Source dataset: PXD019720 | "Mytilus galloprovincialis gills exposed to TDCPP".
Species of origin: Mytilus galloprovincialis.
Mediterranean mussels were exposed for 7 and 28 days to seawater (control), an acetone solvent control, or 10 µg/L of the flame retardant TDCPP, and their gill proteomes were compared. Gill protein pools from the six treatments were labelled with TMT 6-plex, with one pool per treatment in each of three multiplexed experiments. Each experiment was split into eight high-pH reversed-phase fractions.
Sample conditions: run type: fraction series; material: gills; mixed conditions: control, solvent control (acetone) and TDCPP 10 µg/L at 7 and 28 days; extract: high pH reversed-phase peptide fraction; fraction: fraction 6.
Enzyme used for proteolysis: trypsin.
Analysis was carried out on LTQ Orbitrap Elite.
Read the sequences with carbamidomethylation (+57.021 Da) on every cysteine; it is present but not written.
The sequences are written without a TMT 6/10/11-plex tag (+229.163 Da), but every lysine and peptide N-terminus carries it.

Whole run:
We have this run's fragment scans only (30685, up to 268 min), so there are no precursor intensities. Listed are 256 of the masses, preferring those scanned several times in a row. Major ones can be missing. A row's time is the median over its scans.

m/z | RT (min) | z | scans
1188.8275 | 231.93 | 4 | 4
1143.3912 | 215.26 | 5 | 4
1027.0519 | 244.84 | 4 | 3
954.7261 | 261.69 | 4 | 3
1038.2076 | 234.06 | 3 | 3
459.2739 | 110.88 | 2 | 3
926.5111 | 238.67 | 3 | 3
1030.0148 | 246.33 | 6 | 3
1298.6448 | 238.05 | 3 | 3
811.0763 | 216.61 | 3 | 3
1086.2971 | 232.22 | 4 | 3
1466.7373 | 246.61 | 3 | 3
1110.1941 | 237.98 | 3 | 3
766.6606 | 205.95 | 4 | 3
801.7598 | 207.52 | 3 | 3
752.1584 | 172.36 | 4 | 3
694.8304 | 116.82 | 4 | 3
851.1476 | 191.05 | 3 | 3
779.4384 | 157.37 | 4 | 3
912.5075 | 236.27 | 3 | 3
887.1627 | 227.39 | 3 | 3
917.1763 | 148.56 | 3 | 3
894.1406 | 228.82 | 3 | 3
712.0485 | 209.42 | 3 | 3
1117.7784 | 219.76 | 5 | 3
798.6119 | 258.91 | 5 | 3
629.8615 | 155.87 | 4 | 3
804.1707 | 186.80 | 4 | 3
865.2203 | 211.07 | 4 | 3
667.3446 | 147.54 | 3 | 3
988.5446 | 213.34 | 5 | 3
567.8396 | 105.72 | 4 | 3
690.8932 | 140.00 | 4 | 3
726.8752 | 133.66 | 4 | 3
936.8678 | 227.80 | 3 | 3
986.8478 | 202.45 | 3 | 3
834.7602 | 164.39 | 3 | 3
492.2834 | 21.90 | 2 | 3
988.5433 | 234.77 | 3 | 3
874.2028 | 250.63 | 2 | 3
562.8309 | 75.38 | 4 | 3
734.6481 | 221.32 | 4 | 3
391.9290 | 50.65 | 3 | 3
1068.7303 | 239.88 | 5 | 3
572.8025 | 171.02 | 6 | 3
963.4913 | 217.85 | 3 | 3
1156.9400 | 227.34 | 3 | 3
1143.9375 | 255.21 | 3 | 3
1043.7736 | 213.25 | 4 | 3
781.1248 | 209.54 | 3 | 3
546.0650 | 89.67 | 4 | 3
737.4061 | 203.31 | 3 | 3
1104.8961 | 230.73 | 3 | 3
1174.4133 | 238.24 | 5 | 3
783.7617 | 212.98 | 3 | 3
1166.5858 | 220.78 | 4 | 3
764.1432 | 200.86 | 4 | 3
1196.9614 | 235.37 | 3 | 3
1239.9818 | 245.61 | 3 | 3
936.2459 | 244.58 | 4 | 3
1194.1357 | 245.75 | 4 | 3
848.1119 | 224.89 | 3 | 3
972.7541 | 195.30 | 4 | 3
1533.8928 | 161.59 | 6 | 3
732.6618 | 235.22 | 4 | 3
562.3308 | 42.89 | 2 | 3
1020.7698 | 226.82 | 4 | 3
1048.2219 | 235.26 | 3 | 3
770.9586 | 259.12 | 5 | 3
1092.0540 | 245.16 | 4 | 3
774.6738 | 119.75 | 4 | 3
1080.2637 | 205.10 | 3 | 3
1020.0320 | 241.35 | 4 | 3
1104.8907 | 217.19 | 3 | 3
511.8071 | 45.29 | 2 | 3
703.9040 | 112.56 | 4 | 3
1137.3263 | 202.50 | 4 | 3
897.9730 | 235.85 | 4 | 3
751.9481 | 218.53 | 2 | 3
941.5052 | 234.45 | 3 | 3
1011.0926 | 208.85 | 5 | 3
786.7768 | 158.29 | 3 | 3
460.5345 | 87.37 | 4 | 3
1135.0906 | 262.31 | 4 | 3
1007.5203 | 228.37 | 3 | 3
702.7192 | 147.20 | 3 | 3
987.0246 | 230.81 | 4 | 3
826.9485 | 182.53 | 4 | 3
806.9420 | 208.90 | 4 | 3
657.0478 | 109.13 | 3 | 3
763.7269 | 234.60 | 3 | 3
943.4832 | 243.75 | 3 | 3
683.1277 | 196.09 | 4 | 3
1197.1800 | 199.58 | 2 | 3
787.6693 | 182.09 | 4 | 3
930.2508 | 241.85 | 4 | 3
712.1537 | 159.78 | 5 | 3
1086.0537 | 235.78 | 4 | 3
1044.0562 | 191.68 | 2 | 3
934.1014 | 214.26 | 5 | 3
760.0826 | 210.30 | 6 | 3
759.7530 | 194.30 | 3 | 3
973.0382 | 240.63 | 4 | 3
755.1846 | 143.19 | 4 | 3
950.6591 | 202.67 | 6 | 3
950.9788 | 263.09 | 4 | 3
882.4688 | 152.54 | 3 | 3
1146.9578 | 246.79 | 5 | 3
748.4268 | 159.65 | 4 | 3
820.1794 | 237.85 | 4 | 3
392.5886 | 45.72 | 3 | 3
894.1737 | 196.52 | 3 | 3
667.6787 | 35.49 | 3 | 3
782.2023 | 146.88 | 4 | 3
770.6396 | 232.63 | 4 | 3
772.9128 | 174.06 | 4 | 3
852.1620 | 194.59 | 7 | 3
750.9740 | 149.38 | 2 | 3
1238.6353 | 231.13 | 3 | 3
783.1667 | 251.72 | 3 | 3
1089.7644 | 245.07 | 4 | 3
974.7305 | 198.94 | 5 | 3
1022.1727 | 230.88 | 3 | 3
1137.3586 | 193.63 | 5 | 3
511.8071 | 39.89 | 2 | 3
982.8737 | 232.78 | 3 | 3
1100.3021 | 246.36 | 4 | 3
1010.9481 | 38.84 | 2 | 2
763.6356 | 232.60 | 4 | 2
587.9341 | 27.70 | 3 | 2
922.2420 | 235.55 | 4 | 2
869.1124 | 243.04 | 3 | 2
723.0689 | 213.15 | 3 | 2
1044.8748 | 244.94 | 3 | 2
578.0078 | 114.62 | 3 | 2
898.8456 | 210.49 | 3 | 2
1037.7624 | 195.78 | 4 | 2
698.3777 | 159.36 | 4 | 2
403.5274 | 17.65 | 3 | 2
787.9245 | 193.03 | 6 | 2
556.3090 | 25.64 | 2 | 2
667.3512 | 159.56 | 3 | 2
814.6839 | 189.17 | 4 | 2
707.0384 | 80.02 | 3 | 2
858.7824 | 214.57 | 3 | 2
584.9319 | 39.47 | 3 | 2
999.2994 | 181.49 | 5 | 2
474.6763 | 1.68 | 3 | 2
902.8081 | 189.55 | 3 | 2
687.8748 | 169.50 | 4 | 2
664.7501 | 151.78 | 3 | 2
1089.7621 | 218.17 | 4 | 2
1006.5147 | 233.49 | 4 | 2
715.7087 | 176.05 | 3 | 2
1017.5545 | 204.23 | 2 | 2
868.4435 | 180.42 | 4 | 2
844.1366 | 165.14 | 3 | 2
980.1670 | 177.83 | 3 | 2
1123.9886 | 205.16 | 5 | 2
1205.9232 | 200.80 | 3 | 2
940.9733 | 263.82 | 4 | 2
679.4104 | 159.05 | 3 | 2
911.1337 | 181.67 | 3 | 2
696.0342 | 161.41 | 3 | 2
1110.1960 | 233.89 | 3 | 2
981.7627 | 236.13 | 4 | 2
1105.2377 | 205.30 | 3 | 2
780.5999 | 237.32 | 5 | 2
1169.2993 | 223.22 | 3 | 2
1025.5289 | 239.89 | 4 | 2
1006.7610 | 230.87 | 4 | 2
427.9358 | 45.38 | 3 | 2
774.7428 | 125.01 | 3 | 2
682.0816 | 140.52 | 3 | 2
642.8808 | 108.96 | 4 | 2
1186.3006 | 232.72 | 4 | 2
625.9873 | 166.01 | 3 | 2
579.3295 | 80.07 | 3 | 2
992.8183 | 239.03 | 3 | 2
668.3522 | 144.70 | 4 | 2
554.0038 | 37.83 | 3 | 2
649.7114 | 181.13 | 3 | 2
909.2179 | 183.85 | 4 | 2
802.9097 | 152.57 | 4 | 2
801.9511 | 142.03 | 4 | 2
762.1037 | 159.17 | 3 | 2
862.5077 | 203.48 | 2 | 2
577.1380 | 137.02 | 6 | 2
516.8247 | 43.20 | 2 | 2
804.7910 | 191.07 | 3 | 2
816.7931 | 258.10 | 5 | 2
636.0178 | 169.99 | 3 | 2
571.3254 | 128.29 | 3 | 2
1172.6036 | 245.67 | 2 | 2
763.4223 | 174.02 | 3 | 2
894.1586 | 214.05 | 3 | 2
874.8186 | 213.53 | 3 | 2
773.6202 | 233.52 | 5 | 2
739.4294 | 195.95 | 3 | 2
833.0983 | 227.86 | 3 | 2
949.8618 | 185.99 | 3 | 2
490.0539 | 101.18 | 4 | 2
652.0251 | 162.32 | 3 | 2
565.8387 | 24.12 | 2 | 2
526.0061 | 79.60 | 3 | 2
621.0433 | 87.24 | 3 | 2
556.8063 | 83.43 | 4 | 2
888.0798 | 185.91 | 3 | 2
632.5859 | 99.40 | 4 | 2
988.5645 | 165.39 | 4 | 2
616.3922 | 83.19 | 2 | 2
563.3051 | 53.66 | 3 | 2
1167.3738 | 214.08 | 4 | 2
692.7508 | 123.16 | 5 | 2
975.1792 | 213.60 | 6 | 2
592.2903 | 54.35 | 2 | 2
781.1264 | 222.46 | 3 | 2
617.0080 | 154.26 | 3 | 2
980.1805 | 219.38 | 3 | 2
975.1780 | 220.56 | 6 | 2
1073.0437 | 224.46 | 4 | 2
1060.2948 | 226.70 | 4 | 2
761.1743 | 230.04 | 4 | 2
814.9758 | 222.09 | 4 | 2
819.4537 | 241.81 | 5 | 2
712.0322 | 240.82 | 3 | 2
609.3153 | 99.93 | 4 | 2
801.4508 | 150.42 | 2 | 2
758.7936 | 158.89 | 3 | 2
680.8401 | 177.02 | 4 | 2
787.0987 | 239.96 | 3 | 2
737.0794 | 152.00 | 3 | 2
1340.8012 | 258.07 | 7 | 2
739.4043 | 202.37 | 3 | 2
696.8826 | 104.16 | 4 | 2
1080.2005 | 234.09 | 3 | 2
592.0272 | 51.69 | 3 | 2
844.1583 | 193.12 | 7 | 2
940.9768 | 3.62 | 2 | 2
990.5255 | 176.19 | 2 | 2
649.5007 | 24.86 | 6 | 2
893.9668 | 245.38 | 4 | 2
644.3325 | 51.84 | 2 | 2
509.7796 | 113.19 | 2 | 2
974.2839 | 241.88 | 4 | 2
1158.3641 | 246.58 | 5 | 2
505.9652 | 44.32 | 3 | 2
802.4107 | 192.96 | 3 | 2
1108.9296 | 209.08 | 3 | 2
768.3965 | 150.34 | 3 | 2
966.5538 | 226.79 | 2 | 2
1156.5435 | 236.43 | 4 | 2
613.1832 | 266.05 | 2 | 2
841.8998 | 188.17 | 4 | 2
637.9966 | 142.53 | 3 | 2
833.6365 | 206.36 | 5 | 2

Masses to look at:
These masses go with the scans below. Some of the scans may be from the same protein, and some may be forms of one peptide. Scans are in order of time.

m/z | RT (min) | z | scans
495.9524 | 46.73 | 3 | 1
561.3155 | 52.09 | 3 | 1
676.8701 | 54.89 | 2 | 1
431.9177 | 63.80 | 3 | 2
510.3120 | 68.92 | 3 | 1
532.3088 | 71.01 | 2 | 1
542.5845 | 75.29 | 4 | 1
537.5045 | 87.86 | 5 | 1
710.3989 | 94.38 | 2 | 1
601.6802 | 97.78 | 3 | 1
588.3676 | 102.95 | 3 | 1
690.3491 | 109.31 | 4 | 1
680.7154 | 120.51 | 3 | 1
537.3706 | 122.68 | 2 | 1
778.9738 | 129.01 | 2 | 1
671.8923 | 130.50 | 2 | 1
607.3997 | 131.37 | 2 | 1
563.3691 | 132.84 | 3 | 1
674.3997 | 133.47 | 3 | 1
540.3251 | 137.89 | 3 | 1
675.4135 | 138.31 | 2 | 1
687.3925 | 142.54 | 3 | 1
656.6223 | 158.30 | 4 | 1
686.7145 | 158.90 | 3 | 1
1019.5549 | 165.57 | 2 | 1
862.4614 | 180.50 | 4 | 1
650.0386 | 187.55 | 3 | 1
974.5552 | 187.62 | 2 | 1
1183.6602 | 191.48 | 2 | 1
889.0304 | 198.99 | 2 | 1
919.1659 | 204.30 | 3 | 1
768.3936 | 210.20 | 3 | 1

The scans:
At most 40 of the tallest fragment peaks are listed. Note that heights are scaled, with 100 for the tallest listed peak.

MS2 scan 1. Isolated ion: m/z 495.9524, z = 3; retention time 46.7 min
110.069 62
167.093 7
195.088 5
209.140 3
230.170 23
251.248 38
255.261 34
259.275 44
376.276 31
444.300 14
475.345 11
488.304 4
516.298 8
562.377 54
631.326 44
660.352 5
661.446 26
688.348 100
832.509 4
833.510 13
Peak assignments: imm(H) (110.069), int GH-CO (167.093), int GH (195.088), tag ion (230.170), y1 (376.276), y2 (475.345), a4 (488.304), b4 (516.298), y3 (562.377), b5 (631.326), a6 (660.352), y4 (661.446), b6 (688.348)
Best match: TGGADGHVSVK
Confidence in the match: 99%
From: Solute carrier family 8 (Sodium/calcium exchanger) (MGAL_10B082457, A0A8B6D9R4)

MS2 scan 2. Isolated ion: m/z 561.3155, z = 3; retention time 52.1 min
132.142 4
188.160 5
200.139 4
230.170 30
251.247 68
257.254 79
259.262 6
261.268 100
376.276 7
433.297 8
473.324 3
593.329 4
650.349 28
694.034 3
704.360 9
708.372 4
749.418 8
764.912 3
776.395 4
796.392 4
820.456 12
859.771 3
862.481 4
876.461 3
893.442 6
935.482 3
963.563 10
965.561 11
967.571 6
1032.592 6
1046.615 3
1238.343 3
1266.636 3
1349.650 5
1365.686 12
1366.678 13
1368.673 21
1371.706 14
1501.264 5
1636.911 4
Peak assignments: tag ion (230.170), y1 (376.276), y2 (433.297), y3 (593.329), y4 (650.349), y5 (749.418), y6 (820.456), b3 (862.481), y7 (935.482), b5 (1032.592)
Best match: CKDAVGCGK
Confidence in the match: 99%
From: Calnexin (MGAL_10B072032, A0A8B6F1Q0)

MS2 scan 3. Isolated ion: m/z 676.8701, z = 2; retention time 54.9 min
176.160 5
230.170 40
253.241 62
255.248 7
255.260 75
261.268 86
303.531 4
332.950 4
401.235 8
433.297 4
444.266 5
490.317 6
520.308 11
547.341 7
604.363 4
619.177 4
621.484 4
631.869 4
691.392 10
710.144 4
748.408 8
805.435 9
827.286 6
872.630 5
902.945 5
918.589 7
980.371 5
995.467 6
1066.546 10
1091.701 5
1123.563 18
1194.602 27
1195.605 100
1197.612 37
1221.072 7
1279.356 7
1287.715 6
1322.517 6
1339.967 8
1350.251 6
Peak assignments: tag ion (230.170), b3 (401.235), y2 (433.297), y3 (490.317), y4 (547.341), y5 (604.363), y6 (691.392), y7 (748.408), y8 (805.435), y11 (1066.546)
Best match: GGGFGGSGGGGK
Confidence in the match: 90%
From: RNA helicase (MGAL_10B017427, A0A8B6CE51)

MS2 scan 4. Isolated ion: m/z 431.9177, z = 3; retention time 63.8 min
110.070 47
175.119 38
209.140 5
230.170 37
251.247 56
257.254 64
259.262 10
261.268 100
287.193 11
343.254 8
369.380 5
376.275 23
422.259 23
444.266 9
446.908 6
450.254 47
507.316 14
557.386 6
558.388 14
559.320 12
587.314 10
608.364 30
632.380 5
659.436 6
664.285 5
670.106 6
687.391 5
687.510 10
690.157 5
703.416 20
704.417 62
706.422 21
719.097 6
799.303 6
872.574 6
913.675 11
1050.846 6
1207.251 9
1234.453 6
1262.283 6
Peak assignments: imm(H) (110.070), tag ion (230.170), b1 (287.193), y1 (376.275), a2 (422.259), b2 (450.254), y2 (507.316), a3 (559.320), b3 (587.314), y3 (608.364)
Best match: GYHVTMK
Confidence in the match: 85%
Alternative assignments: another sequence or form, 15%
From: Trifunctional enzyme subunit alpha, mitochondrial (MGAL_10B033388, A0A8B6CMG1)

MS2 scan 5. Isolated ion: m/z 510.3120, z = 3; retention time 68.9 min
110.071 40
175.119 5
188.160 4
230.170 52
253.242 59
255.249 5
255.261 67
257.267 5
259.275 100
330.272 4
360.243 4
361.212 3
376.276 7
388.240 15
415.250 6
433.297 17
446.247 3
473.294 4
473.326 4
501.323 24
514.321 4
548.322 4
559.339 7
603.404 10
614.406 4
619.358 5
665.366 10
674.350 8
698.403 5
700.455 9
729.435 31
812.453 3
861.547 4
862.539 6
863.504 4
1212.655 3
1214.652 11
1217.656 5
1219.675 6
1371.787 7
Peak assignments: tag ion (230.170), y1 (376.276), y2 (433.297), b2 (446.247), y4 (603.404), b4-NH3 (698.403), y5 (700.455), b5-NH3 (812.453)
Best match: ESIRNPGIGK
Confidence in the match: 90%
From: Chitin synthase (MGAL_10B070611, A0A8B6FB78)

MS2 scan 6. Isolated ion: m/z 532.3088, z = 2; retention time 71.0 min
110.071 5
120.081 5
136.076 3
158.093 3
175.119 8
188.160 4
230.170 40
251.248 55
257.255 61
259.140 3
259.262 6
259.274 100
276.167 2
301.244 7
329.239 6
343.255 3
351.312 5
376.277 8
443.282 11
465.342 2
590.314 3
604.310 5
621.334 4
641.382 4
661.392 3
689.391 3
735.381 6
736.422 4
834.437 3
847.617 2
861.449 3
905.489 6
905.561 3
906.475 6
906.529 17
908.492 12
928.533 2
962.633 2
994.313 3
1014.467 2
Peak assignments: imm(F) (120.081), y1-NH3 (158.093), y1 (175.119), tag ion (230.170), y2-NH3 (259.140), y2 (276.167), a1 (301.244), b1 (329.239), b2 (443.282), y5-NH3 (604.310), y5 (621.334), b4 (641.382), y6 (735.381)
Best match: VNPTFTR
Confidence in the match: 98%
From: Small ribosomal subunit protein mS23 (MGAL_10B072949, A0A8B6FKK6)

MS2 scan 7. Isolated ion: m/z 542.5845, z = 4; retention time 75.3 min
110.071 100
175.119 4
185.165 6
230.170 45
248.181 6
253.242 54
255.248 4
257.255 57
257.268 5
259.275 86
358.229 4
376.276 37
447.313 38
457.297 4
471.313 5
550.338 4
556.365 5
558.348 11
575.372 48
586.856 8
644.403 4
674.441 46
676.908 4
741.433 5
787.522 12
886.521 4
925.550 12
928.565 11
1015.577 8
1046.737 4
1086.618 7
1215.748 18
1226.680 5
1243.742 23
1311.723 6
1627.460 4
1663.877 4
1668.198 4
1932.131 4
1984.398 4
Peak assignments: imm(H) (110.071), tag ion (230.170), b1 (358.229), y1 (376.276), y2 (447.313), b2 (471.313), y3-NH3 (558.348), y3 (575.372), b6²⁺ (586.856), y4 (674.441), y5 (787.522), a7 (1215.748), b7 (1243.742)
Best match: QLTKENAHLVQAK
Confidence in the match: 99%
From: glutamate dehydrogenase [NAD(P)(+)] (MGAL_10B037537, A0A8B6DR79)

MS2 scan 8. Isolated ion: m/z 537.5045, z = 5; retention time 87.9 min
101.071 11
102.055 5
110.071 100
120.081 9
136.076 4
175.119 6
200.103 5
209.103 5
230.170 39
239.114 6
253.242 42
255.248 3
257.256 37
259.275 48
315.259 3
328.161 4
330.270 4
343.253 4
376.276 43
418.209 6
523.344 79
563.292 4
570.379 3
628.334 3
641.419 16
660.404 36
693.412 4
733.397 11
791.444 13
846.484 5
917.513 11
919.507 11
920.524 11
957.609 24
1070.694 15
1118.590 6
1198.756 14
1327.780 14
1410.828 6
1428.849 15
Peak assignments: imm(Q) (101.071), imm(E) (102.055), imm(H) (110.071), imm(F) (120.081), int AQ (200.103), int HA (209.103), tag ion (230.170), int TH (239.114), int AQQ (328.161), y1 (376.276), y2 (523.344), y8²⁺ (628.334), y3 (660.404), y4 (791.444), y5 (919.507), b4 (957.609), b5 (1070.694), y7 (1118.590), b6 (1198.756), b8-H2O (1410.828), b8 (1428.849)
Best match: QKLELQETHAQQMHFK
Confidence in the match: 99%
From: Meiosis-specific nuclear structural protein 1 (MGAL_10B002829, A0A8B6FQY4)

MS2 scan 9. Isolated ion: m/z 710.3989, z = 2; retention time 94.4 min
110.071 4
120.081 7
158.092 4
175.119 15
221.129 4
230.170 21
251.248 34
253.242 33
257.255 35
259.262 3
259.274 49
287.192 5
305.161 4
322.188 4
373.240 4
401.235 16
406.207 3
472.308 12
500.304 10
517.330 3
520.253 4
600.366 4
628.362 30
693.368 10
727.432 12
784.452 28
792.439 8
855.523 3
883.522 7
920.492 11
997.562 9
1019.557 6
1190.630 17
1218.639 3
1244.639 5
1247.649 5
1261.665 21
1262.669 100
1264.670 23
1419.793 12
Peak assignments: imm(F) (120.081), y1-NH3 (158.092), y1 (175.119), tag ion (230.170), b1 (287.192), y2-NH3 (305.161), y2 (322.188), a2 (373.240), b2 (401.235), y3-NH3 (406.207), a3 (472.308), b3 (500.304), y4-NH3 (520.253), a4 (600.366), b4 (628.362), y6 (693.368), b5 (727.432), b6 (784.452), y7 (792.439), a7 (855.523), b7 (883.522), y8 (920.492), b8 (997.562), y9 (1019.557), prec (1419.793)
Best match: GNVQVGVNTFR
Confidence in the match: 99%
From: Uncharacterized protein (MGAL_10B066069, A0A8B6GT18)

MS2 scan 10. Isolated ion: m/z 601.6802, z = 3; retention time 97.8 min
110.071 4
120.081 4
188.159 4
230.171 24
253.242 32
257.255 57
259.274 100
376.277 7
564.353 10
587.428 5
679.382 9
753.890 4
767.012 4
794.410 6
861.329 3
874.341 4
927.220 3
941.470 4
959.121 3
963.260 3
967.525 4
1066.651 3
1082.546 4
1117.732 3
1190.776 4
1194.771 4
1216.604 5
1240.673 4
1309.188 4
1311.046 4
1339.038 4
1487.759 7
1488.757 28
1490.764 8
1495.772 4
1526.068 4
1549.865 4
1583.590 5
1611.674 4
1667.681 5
Peak assignments: imm(F) (120.081), tag ion (230.171), y1 (376.277), y3 (564.353), b1 (587.428), y4 (679.382), y5 (794.410), y6 (941.470), y8 (1216.604)
Best match: KQFFDDTSK
Confidence in the match: 90%
From: Switch-associated protein 70 (MGAL_10B037953, A0A8B6D599)

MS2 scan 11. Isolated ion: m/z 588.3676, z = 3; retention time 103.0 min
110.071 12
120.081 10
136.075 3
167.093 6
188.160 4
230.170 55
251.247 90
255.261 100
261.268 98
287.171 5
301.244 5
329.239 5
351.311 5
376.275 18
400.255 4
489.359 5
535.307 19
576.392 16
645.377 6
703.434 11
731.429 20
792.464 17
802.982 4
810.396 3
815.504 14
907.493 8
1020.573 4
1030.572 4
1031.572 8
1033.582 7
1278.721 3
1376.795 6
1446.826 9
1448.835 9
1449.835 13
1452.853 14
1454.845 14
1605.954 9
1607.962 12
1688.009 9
Peak assignments: tag ion (230.170), a1 (301.244), b1 (329.239), y1 (376.275), y2 (489.359), y3 (576.392), y5 (792.464), y6 (907.493), y7 (1020.573)
Best match: VGKLDTDSLK
Confidence in the match: 90%
From: Coiled-coil domain-containing protein 39 (MGAL_10B087466, A0A8B6DXB5)

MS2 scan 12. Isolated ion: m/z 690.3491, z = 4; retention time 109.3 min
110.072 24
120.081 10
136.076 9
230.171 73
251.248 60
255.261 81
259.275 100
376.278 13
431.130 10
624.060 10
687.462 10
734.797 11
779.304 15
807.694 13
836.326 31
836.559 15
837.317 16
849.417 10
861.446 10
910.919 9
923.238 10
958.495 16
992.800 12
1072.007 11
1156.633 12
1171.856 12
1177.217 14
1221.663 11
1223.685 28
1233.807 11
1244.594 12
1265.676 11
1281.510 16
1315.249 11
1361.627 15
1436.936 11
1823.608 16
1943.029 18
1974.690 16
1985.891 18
Peak assignments: imm(Y) (136.076), tag ion (230.171), y1 (376.278), y4 (687.462), b5 (779.304), b6 (836.326), b10 (1281.510)
Best match: CDGGCGPYANLCCKPITK
Confidence in the match: 90%
From: Fibrillin 1 (MGAL_10B036187, A0A8B6GUZ8)

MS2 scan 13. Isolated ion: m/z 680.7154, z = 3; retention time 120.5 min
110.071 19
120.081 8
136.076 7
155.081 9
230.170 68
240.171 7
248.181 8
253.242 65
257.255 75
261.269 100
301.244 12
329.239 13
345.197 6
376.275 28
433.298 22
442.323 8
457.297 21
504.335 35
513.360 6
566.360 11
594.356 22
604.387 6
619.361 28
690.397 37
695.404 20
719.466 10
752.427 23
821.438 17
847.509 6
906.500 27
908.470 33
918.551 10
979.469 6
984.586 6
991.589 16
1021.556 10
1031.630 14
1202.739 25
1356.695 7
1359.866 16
Peak assignments: imm(H) (110.071), int GP (155.081), tag ion (230.170), y1 (376.275), y2 (433.298), b2 (457.297), y3 (504.335), a3 (566.360), b3 (594.356), y4 (619.361), y5 (690.397), b4 (695.404), b5 (752.427), y6 (821.438), b7 (906.500), y7 (908.470), y8 (1021.556)
Best match: LNHTGPGILSMAN[+0.9840]AGK
Confidence in the match: 99%
From: Peptidyl-prolyl cis-trans isomerase (MGAL_10B026660, A0A8B6BIH5)

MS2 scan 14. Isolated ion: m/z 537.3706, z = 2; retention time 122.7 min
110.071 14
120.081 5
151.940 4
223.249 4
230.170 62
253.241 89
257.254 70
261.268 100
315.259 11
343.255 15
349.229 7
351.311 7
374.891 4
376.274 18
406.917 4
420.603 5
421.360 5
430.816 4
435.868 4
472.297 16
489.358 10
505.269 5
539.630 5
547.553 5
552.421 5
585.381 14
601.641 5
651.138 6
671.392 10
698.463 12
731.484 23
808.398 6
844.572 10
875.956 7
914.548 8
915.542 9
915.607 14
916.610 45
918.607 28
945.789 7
Peak assignments: no assignments
Best match: not identified

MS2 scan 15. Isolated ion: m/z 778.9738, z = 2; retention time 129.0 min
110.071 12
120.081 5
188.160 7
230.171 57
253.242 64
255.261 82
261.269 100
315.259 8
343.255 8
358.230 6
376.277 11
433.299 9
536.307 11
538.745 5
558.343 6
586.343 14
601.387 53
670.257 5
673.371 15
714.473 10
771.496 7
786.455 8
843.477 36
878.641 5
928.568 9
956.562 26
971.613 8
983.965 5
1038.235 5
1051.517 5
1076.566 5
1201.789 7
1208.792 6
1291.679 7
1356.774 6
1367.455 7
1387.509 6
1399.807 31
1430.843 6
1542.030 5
Peak assignments: tag ion (230.171), a1 (315.259), b1 (343.255), y1 (376.277), y2 (433.299), a3 (558.343), b3 (586.343), y4 (601.387), b4 (673.371), y5 (714.473), y6 (771.496), b5 (786.455), b6 (843.477), a7 (928.568), b7 (956.562), y8 (971.613)
Best match: LNESLGLPAGK
Confidence in the match: 99%
From: Splicing factor 3A subunit 1 (MGAL_10B032753, A0A8B6DE93)

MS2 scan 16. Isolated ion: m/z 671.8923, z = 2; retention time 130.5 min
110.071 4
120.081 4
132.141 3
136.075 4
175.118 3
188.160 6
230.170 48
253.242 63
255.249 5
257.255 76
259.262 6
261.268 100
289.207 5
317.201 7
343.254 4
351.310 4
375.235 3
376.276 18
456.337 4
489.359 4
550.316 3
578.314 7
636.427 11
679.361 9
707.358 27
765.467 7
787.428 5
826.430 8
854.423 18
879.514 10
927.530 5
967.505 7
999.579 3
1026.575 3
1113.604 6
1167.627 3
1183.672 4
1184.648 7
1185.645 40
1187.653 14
Peak assignments: imm(F) (120.081), tag ion (230.170), a1 (289.207), b1 (317.201), y1 (376.276), y2 (489.359), a3 (550.316), b3 (578.314), y3 (636.427), a4 (679.361), b4 (707.358), y4 (765.467), a5 (826.430), b5 (854.423), y5 (879.514), b6 (967.505), y6 (1026.575)
Best match: SFNEFIK
Confidence in the match: 99%
From: STE20-like kinase (MGAL_10B065022, A0A8B6CCH4)

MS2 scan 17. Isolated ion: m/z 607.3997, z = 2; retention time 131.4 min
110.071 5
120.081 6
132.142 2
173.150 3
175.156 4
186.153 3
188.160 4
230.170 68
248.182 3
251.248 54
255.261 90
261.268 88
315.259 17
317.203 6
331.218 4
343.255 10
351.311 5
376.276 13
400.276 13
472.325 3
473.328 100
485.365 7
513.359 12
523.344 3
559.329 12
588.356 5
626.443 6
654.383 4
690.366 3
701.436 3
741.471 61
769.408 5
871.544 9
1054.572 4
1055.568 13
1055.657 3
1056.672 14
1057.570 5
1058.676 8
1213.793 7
Peak assignments: tag ion (230.170), a1 (315.259), b1 (343.255), y1 (376.276), b2 (400.276), y2 (473.328), a3 (485.365), b3 (513.359), y3 (588.356), b4 (626.443), y4 (701.436), b5 (741.471), y6 (871.544), prec (1213.793)
Best match: IGLLDPK
Confidence in the match: 99%
From: Splicing factor 3A subunit 1 (MGAL_10B032753, A0A8B6DE93)

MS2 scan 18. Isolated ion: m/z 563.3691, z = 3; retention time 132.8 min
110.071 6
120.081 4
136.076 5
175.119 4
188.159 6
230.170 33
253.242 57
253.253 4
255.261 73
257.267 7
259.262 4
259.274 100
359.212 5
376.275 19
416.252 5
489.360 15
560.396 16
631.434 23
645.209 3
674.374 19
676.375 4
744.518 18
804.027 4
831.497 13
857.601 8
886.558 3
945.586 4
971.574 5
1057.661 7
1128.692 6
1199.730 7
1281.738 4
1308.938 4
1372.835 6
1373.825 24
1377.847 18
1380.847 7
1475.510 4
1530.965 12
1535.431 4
Peak assignments: tag ion (230.170), b1 (359.212), y1 (376.275), b3²⁺ (416.252), y2 (489.360), y3 (560.396), y4 (631.434), y5 (744.518), b3 (831.497), y6 (857.601), b5 (1057.661), b6 (1128.692), b7 (1199.730)
Best match: EKDILAALK
Confidence in the match: 99%
From: STE20-like kinase (MGAL_10B065022, A0A8B6CCH4)

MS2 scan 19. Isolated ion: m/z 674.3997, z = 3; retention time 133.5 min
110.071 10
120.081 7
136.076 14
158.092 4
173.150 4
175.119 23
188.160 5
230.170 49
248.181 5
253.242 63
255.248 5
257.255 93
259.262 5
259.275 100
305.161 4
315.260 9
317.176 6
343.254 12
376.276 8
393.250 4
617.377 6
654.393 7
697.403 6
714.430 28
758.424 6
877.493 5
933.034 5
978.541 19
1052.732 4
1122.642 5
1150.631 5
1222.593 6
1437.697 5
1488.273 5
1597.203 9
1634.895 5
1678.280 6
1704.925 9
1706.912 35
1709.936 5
Peak assignments: imm(F) (120.081), imm(Y) (136.076), y1-NH3 (158.092), y1 (175.119), tag ion (230.170), y2-NH3 (305.161), a1 (315.260), b1 (343.254), int PPVV (393.250), y5 (617.377), y6-NH3 (697.403), y6 (714.430), y7 (877.493), y8 (978.541)
Best match: LVKEDTYPPVVFR
Confidence in the match: 99%
From: Switch-associated protein 70 (MGAL_10B037953, A0A8B6D599)

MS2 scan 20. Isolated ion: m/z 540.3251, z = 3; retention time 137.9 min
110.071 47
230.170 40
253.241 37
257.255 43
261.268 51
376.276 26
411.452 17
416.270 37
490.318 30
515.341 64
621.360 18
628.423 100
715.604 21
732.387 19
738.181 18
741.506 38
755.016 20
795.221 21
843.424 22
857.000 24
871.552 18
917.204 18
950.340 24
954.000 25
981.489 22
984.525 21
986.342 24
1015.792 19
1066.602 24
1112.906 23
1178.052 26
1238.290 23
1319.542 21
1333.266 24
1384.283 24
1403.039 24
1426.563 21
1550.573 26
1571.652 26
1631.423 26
Peak assignments: tag ion (230.170), y1 (376.276), b2 (416.270), y2 (490.318), b3 (515.341), y3 (621.360), b4 (628.423), y4-NH3 (732.387), b5 (741.506)
Best match: SVVLLEQMNK
Confidence in the match: 99%
From: Chitin synthase (MGAL_10B070611, A0A8B6FB78)

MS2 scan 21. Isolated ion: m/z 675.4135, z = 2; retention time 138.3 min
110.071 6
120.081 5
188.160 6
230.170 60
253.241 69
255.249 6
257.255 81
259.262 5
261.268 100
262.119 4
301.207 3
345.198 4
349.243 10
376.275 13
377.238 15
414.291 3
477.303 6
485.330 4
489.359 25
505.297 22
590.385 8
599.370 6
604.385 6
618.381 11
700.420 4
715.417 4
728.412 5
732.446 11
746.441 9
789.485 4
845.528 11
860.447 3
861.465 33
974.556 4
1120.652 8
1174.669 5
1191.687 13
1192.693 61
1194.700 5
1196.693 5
Peak assignments: imm(F) (120.081), tag ion (230.170), a1 (349.243), y1 (376.275), b1 (377.238), a2 (477.303), y2 (489.359), b2 (505.297), a3 (590.385), y3 (604.385), b3 (618.381), y4-NH3 (715.417), y4 (732.446), b4 (746.441), y5 (845.528), b5 (861.465), b6 (974.556)
Best match: FQLQDLK
Confidence in the match: 99%
From: Chitin synthase (MGAL_10B070611, A0A8B6FB78)

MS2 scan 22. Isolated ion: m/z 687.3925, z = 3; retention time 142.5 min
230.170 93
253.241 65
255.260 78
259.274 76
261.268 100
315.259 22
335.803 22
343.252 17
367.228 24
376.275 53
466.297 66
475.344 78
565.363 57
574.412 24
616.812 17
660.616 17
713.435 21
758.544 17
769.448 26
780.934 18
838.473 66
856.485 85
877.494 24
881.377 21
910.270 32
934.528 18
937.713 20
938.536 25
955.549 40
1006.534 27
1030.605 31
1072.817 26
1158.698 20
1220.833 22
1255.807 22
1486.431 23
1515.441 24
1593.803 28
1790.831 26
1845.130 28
Peak assignments: tag ion (230.170), b1 (367.228), y1 (376.275), b2 (466.297), y2 (475.344), b3 (565.363), y3 (574.412), b5 (769.448), b6-H2O (838.473), b6 (856.485), y6 (877.494), b7 (955.549), y7 (1006.534)
Best match: HVVFGSVVEGMDVVK
Confidence in the match: 99%
From: Peptidyl-prolyl cis-trans isomerase (MGAL_10B026660, A0A8B6BIH5)

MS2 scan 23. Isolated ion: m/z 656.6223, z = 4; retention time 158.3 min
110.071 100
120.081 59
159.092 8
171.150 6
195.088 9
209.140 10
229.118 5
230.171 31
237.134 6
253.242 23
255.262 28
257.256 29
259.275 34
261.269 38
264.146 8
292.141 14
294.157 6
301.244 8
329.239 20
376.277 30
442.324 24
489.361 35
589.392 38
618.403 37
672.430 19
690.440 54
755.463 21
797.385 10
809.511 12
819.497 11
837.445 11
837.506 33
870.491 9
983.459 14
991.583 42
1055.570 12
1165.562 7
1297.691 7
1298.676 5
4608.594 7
Peak assignments: imm(H) (110.071), imm(F) (120.081), int GH (195.088), int HV-CO (209.140), int VE (229.118), tag ion (230.171), int HV (237.134), int PGH (292.141), int GHV (294.157), a1 (301.244), b1 (329.239), y1 (376.277), b2 (442.324), y2 (489.361), b3 (589.392), y3 (618.403), b4-H2O (672.430), b4 (690.440), y4 (755.463), a5 (809.511), b5-H2O (819.497), b5 (837.506), y5 (870.491), b7 (991.583), y7 (1055.570), y9 (1297.691)
Best match: VIFTFPGHVVELGQDHELK
Confidence in the match: 99%
From: Fibrillin 1 (MGAL_10B036187, A0A8B6GUZ8)

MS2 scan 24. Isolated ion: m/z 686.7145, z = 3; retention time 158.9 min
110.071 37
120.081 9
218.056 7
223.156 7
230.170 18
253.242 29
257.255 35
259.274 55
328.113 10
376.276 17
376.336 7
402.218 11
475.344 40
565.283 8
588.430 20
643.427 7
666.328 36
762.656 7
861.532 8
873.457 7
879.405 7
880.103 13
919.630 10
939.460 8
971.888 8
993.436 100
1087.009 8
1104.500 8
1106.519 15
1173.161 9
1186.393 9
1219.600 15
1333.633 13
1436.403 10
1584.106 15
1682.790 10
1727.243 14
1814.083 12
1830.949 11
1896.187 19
Peak assignments: imm(H) (110.071), tag ion (230.170), int PDD (328.113), y1 (376.276), b2 (402.218), y2 (475.344), b3 (565.283), y3 (588.430), b4 (666.328), b7 (993.436), b8 (1106.519), b9 (1219.600), b10 (1333.633)
Best match: GDYTPDDILNHIVK
Confidence in the match: 99%
From: Cholesterol 24-hydroxylase (MGAL_10B074565, A0A8B6F7M3)

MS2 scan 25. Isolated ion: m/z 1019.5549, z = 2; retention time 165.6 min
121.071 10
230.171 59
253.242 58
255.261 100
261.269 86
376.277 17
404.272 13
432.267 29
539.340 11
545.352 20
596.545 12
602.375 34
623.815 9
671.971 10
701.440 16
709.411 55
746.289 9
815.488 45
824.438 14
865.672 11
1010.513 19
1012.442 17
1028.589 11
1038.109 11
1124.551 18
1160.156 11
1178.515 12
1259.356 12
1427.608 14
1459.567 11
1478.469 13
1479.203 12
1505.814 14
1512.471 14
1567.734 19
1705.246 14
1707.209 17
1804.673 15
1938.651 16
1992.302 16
Peak assignments: tag ion (230.171), y1 (376.277), a2 (404.272), b2 (432.267), b3 (545.352), b4 (602.375), b5 (701.440), y4 (709.411), b6 (815.488), y5 (824.438), y6 (1010.513), b8 (1028.589), y7 (1124.551)
Best match: TTIGVNVNWDGFEK
Confidence in the match: 99%
From: Fibrillin 1 (MGAL_10B036187, A0A8B6GUZ8)

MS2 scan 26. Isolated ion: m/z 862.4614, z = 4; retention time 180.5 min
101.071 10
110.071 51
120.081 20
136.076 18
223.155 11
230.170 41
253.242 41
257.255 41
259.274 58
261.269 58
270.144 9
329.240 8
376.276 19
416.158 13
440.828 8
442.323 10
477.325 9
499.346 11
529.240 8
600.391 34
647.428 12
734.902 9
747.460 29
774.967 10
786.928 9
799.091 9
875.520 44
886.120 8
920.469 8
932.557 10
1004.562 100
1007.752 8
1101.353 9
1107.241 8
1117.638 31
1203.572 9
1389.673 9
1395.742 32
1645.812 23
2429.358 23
Peak assignments: imm(Q) (101.071), imm(H) (110.071), imm(F) (120.081), imm(Y) (136.076), tag ion (230.170), b1 (329.240), y1 (376.276), int YDH (416.158), b2 (442.323), y2 (477.325), b3 (499.346), int IYDH (529.240), b4 (600.391), y4 (647.428), b5 (747.460), y12²⁺ (786.928), b6 (875.520), y7 (932.557), b7 (1004.562), b8 (1117.638), b10 (1395.742)
Best match: VLGTFQEIYDHIQTPEEERGDLAVTK
Confidence in the match: 99%
From: Solute carrier family 8 (Sodium/calcium exchanger) (MGAL_10B082457, A0A8B6D9R4)

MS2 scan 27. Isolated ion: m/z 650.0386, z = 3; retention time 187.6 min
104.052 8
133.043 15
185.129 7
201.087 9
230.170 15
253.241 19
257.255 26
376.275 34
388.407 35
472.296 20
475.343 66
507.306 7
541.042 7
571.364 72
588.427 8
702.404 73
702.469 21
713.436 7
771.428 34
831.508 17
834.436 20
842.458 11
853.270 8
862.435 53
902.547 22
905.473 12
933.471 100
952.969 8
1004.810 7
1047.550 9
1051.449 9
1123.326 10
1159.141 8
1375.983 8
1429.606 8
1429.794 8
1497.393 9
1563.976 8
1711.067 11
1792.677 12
Peak assignments: imm(M) (104.052), imm(C(cam)) (133.043), int AI (185.129), int AE (201.087), tag ion (230.170), y1 (376.275), b2 (472.296), y2 (475.343), b3 (571.364), y3 (588.427), b4 (702.404), y4 (702.469), y5 (831.508), a5 (834.436), b5 (862.435), y6 (902.547), a6 (905.473), b6 (933.471)
Best match: ELVMCAIAENIVK
Confidence in the match: 99%
From: Fibrillin 1 (MGAL_10B036187, A0A8B6GUZ8)

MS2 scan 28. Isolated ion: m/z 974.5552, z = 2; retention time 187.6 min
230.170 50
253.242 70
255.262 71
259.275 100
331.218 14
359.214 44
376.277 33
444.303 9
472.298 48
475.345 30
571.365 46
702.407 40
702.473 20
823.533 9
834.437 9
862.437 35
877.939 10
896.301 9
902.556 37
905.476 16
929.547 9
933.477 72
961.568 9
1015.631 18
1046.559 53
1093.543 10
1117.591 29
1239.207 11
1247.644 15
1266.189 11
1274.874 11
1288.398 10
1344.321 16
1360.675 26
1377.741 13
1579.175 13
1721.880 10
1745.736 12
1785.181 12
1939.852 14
Same neutral mass as scan 27, in a different charge state and at about the same time. The peaks in common include scan 27's b3, b4, b5, b6, y1, y2, y4 and y6.
Peak assignments: tag ion (230.170), a1 (331.218), b1 (359.214), y1 (376.277), a2 (444.303), b2 (472.298), y2 (475.345), b3 (571.365), b4 (702.407), y4 (702.473), a5 (834.437), b5 (862.437), y6 (902.556), a6 (905.476), b6 (933.477), y7 (1015.631), b7 (1046.559), b8 (1117.591), b10 (1360.675), y10 (1377.741)
Best match: ELVMCAIAENIVK
Confidence in the match: 99%
From: Fibrillin 1 (MGAL_10B036187, A0A8B6GUZ8)

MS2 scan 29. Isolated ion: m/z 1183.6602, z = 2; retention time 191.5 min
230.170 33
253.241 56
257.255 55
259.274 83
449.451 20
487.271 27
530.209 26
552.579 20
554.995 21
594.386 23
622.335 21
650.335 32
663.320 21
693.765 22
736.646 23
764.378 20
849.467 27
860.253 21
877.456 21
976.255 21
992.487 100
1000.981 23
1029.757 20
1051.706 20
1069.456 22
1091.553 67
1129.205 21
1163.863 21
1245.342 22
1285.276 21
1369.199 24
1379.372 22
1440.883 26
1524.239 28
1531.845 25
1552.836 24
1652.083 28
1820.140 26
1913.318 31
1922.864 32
Peak assignments: tag ion (230.170), b2 (487.271), y3 (594.386), a3 (622.335), b3 (650.335), b5 (764.378), a6 (849.467), b6 (877.456), b7 (992.487), b8 (1091.553)
Best match: EQYGGIDVLVNNAGIAFK
Confidence in the match: 90%
From: carbonyl reductase (NADPH) (MGAL_10B091038, A0A8B6FN73)

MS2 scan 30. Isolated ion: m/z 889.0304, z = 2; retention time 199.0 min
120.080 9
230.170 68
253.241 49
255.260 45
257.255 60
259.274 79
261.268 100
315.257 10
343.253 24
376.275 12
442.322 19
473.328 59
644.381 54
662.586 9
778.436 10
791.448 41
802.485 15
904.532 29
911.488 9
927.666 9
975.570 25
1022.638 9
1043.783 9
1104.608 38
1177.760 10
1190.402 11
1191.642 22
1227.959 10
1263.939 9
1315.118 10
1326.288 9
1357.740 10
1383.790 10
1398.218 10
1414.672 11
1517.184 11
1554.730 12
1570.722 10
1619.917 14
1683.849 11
Peak assignments: imm(F) (120.080), tag ion (230.170), a1 (315.257), b1 (343.253), y1 (376.275), b2 (442.322), y2 (473.328), b4 (644.381), b5 (791.448), y5 (802.485), b6 (904.532), b7 (975.570), b8 (1104.608), b9 (1191.642)
Best match: LVSDFLAESLPK
Confidence in the match: 99%
From: Zinc finger RNA-binding protein (MGAL_10B066543, A0A8B6FFE1)

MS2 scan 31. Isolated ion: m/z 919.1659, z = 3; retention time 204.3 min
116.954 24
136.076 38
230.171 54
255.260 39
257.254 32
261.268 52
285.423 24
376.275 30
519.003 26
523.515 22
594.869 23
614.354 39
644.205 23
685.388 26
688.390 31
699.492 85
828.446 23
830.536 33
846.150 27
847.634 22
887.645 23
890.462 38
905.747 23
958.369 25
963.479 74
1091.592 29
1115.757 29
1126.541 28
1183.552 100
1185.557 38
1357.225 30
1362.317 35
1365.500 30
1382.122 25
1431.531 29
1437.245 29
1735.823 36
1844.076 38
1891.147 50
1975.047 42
Peak assignments: imm(Y) (136.076), tag ion (230.171), y1 (376.275), b4 (614.354), b5 (685.388), y4 (699.492), y5 (830.536), b7 (963.479), b8 (1126.541), b9 (1183.552)
Best match: GPMVAYDYGIVTDTNVMPIIK
Confidence in the match: 90%
From: Fibrillin 1 (MGAL_10B036187, A0A8B6GUZ8)

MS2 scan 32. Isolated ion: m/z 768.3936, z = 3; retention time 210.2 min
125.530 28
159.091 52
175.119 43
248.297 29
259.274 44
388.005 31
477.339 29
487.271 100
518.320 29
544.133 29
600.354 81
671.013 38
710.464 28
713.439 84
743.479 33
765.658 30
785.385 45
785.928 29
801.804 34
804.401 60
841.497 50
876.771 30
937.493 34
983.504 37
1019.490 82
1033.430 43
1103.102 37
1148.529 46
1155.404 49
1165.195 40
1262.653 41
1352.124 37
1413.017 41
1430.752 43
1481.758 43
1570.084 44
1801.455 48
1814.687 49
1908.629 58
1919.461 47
Peak assignments: imm(W) (159.091), y1 (175.119), b2 (487.271), b3 (600.354), b4 (713.439), y6 (804.401), b5 (841.497), y8 (1019.490), y9 (1148.529), b10-H2O (1481.758)
Best match: QEIIQQWENTLEQMQR
Confidence in the match: 99%
From: Coiled-coil domain-containing protein 39 (MGAL_10B087466, A0A8B6DXB5)

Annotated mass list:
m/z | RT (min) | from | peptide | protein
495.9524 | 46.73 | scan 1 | TGGADGHVSVK | Solute carrier family 8 (Sodium/calcium exchanger) (A0A8B6D9R4)
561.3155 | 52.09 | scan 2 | CKDAVGCGK | Calnexin (A0A8B6F1Q0)
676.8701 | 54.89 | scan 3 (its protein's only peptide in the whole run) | GGGFGGSGGGGK | RNA helicase (A0A8B6CE51) (rests on one peptide)
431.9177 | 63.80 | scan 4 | GYHVTMK | Trifunctional enzyme subunit alpha, mitochondrial (A0A8B6CMG1)
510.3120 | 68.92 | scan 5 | ESIRNPGIGK | Chitin synthase (A0A8B6FB78)
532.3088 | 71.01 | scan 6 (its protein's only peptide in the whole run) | VNPTFTR | Small ribosomal subunit protein mS23 (A0A8B6FKK6) (rests on one peptide)
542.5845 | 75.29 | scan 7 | QLTKENAHLVQAK | glutamate dehydrogenase [NAD(P)(+)] (A0A8B6DR79)
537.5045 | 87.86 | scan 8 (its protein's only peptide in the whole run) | QKLELQETHAQQMHFK | Meiosis-specific nuclear structural protein 1 (A0A8B6FQY4) (rests on one peptide)
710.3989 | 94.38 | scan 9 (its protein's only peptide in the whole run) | GNVQVGVNTFR | Uncharacterized protein (A0A8B6GT18) (rests on one peptide)
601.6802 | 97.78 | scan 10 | KQFFDDTSK | Switch-associated protein 70 (A0A8B6D599)
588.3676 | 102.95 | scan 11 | VGKLDTDSLK | Coiled-coil domain-containing protein 39 (A0A8B6DXB5)
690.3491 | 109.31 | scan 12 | CDGGCGPYANLCCKPITK | Fibrillin 1 (A0A8B6GUZ8)
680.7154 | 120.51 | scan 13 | LNHTGPGILSMAN[+0.9840]AGK | Peptidyl-prolyl cis-trans isomerase (A0A8B6BIH5)
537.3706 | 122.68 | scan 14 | not assigned | -
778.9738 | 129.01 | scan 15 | LNESLGLPAGK | Splicing factor 3A subunit 1 (A0A8B6DE93)
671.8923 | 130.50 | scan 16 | SFNEFIK | STE20-like kinase (A0A8B6CCH4)
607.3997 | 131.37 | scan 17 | IGLLDPK | Splicing factor 3A subunit 1 (A0A8B6DE93)
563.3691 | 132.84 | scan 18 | EKDILAALK | STE20-like kinase (A0A8B6CCH4)
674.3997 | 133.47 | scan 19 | LVKEDTYPPVVFR | Switch-associated protein 70 (A0A8B6D599)
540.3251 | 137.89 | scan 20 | SVVLLEQMNK | Chitin synthase (A0A8B6FB78)
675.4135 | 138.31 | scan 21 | FQLQDLK | Chitin synthase (A0A8B6FB78)
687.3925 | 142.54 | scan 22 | HVVFGSVVEGMDVVK | Peptidyl-prolyl cis-trans isomerase (A0A8B6BIH5)
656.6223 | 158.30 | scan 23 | VIFTFPGHVVELGQDHELK | Fibrillin 1 (A0A8B6GUZ8)
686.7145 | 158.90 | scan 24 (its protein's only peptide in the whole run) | GDYTPDDILNHIVK | Cholesterol 24-hydroxylase (A0A8B6F7M3) (rests on one peptide)
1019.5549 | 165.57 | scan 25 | TTIGVNVNWDGFEK | Fibrillin 1 (A0A8B6GUZ8)
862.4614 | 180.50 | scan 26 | VLGTFQEIYDHIQTPEEERGDLAVTK | Solute carrier family 8 (Sodium/calcium exchanger) (A0A8B6D9R4)
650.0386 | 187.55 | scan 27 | ELVMCAIAENIVK | Fibrillin 1 (A0A8B6GUZ8)
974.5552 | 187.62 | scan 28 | ELVMCAIAENIVK | Fibrillin 1 (A0A8B6GUZ8)
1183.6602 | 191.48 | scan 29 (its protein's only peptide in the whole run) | EQYGGIDVLVNNAGIAFK | carbonyl reductase (NADPH) (A0A8B6FN73) (rests on one peptide)
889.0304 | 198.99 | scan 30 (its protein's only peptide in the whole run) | LVSDFLAESLPK | Zinc finger RNA-binding protein (A0A8B6FFE1) (rests on one peptide)
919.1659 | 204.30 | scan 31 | GPMVAYDYGIVTDTNVMPIIK | Fibrillin 1 (A0A8B6GUZ8)
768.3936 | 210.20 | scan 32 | QEIIQQWENTLEQMQR | Coiled-coil domain-containing protein 39 (A0A8B6DXB5)

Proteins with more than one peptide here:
- Scans 1 and 26: 2 peptides of Solute carrier family 8 (Sodium/calcium exchanger) (MGAL_10B082457, A0A8B6D9R4). These scans cover residues 328-353 and 508-518 of its 843 residues.
- Scans 5, 20 and 21: 3 peptides of Chitin synthase (MGAL_10B070611, A0A8B6FB78). These scans cover residues 1027-1033, 1045-1054 and 1339-1348 of its 1529 residues.
- Scans 10 and 19: 2 peptides of Switch-associated protein 70 (MGAL_10B037953, A0A8B6D599). These scans cover residues 116-128 and 362-370 of its 813 residues.
- Scans 11 and 32: 2 peptides of Coiled-coil domain-containing protein 39 (MGAL_10B087466, A0A8B6DXB5). These scans cover residues 224-239 and 440-449 of its 1282 residues.
- Scans 12, 23, 25, 27, 28 and 31: 5 peptides of Fibrillin 1 (MGAL_10B036187, A0A8B6GUZ8). These scans cover residues 106-126, 560-578, 606-619, 750-762 and 1320-1337 of its 1369 residues.
- Scans 13 and 22: 2 peptides of Peptidyl-prolyl cis-trans isomerase (MGAL_10B026660, A0A8B6BIH5). These scans cover residues 104-119 and 140-154 of its 178 residues.
- Scans 15 and 17: 2 peptides of Splicing factor 3A subunit 1 (MGAL_10B032753, A0A8B6DE93). These scans cover residues 410-416 and 697-707 of its 746 residues.
- Scans 16 and 18: 2 peptides of STE20-like kinase (MGAL_10B065022, A0A8B6CCH4). These scans cover residues 61-69 and 270-276 of its 1271 residues.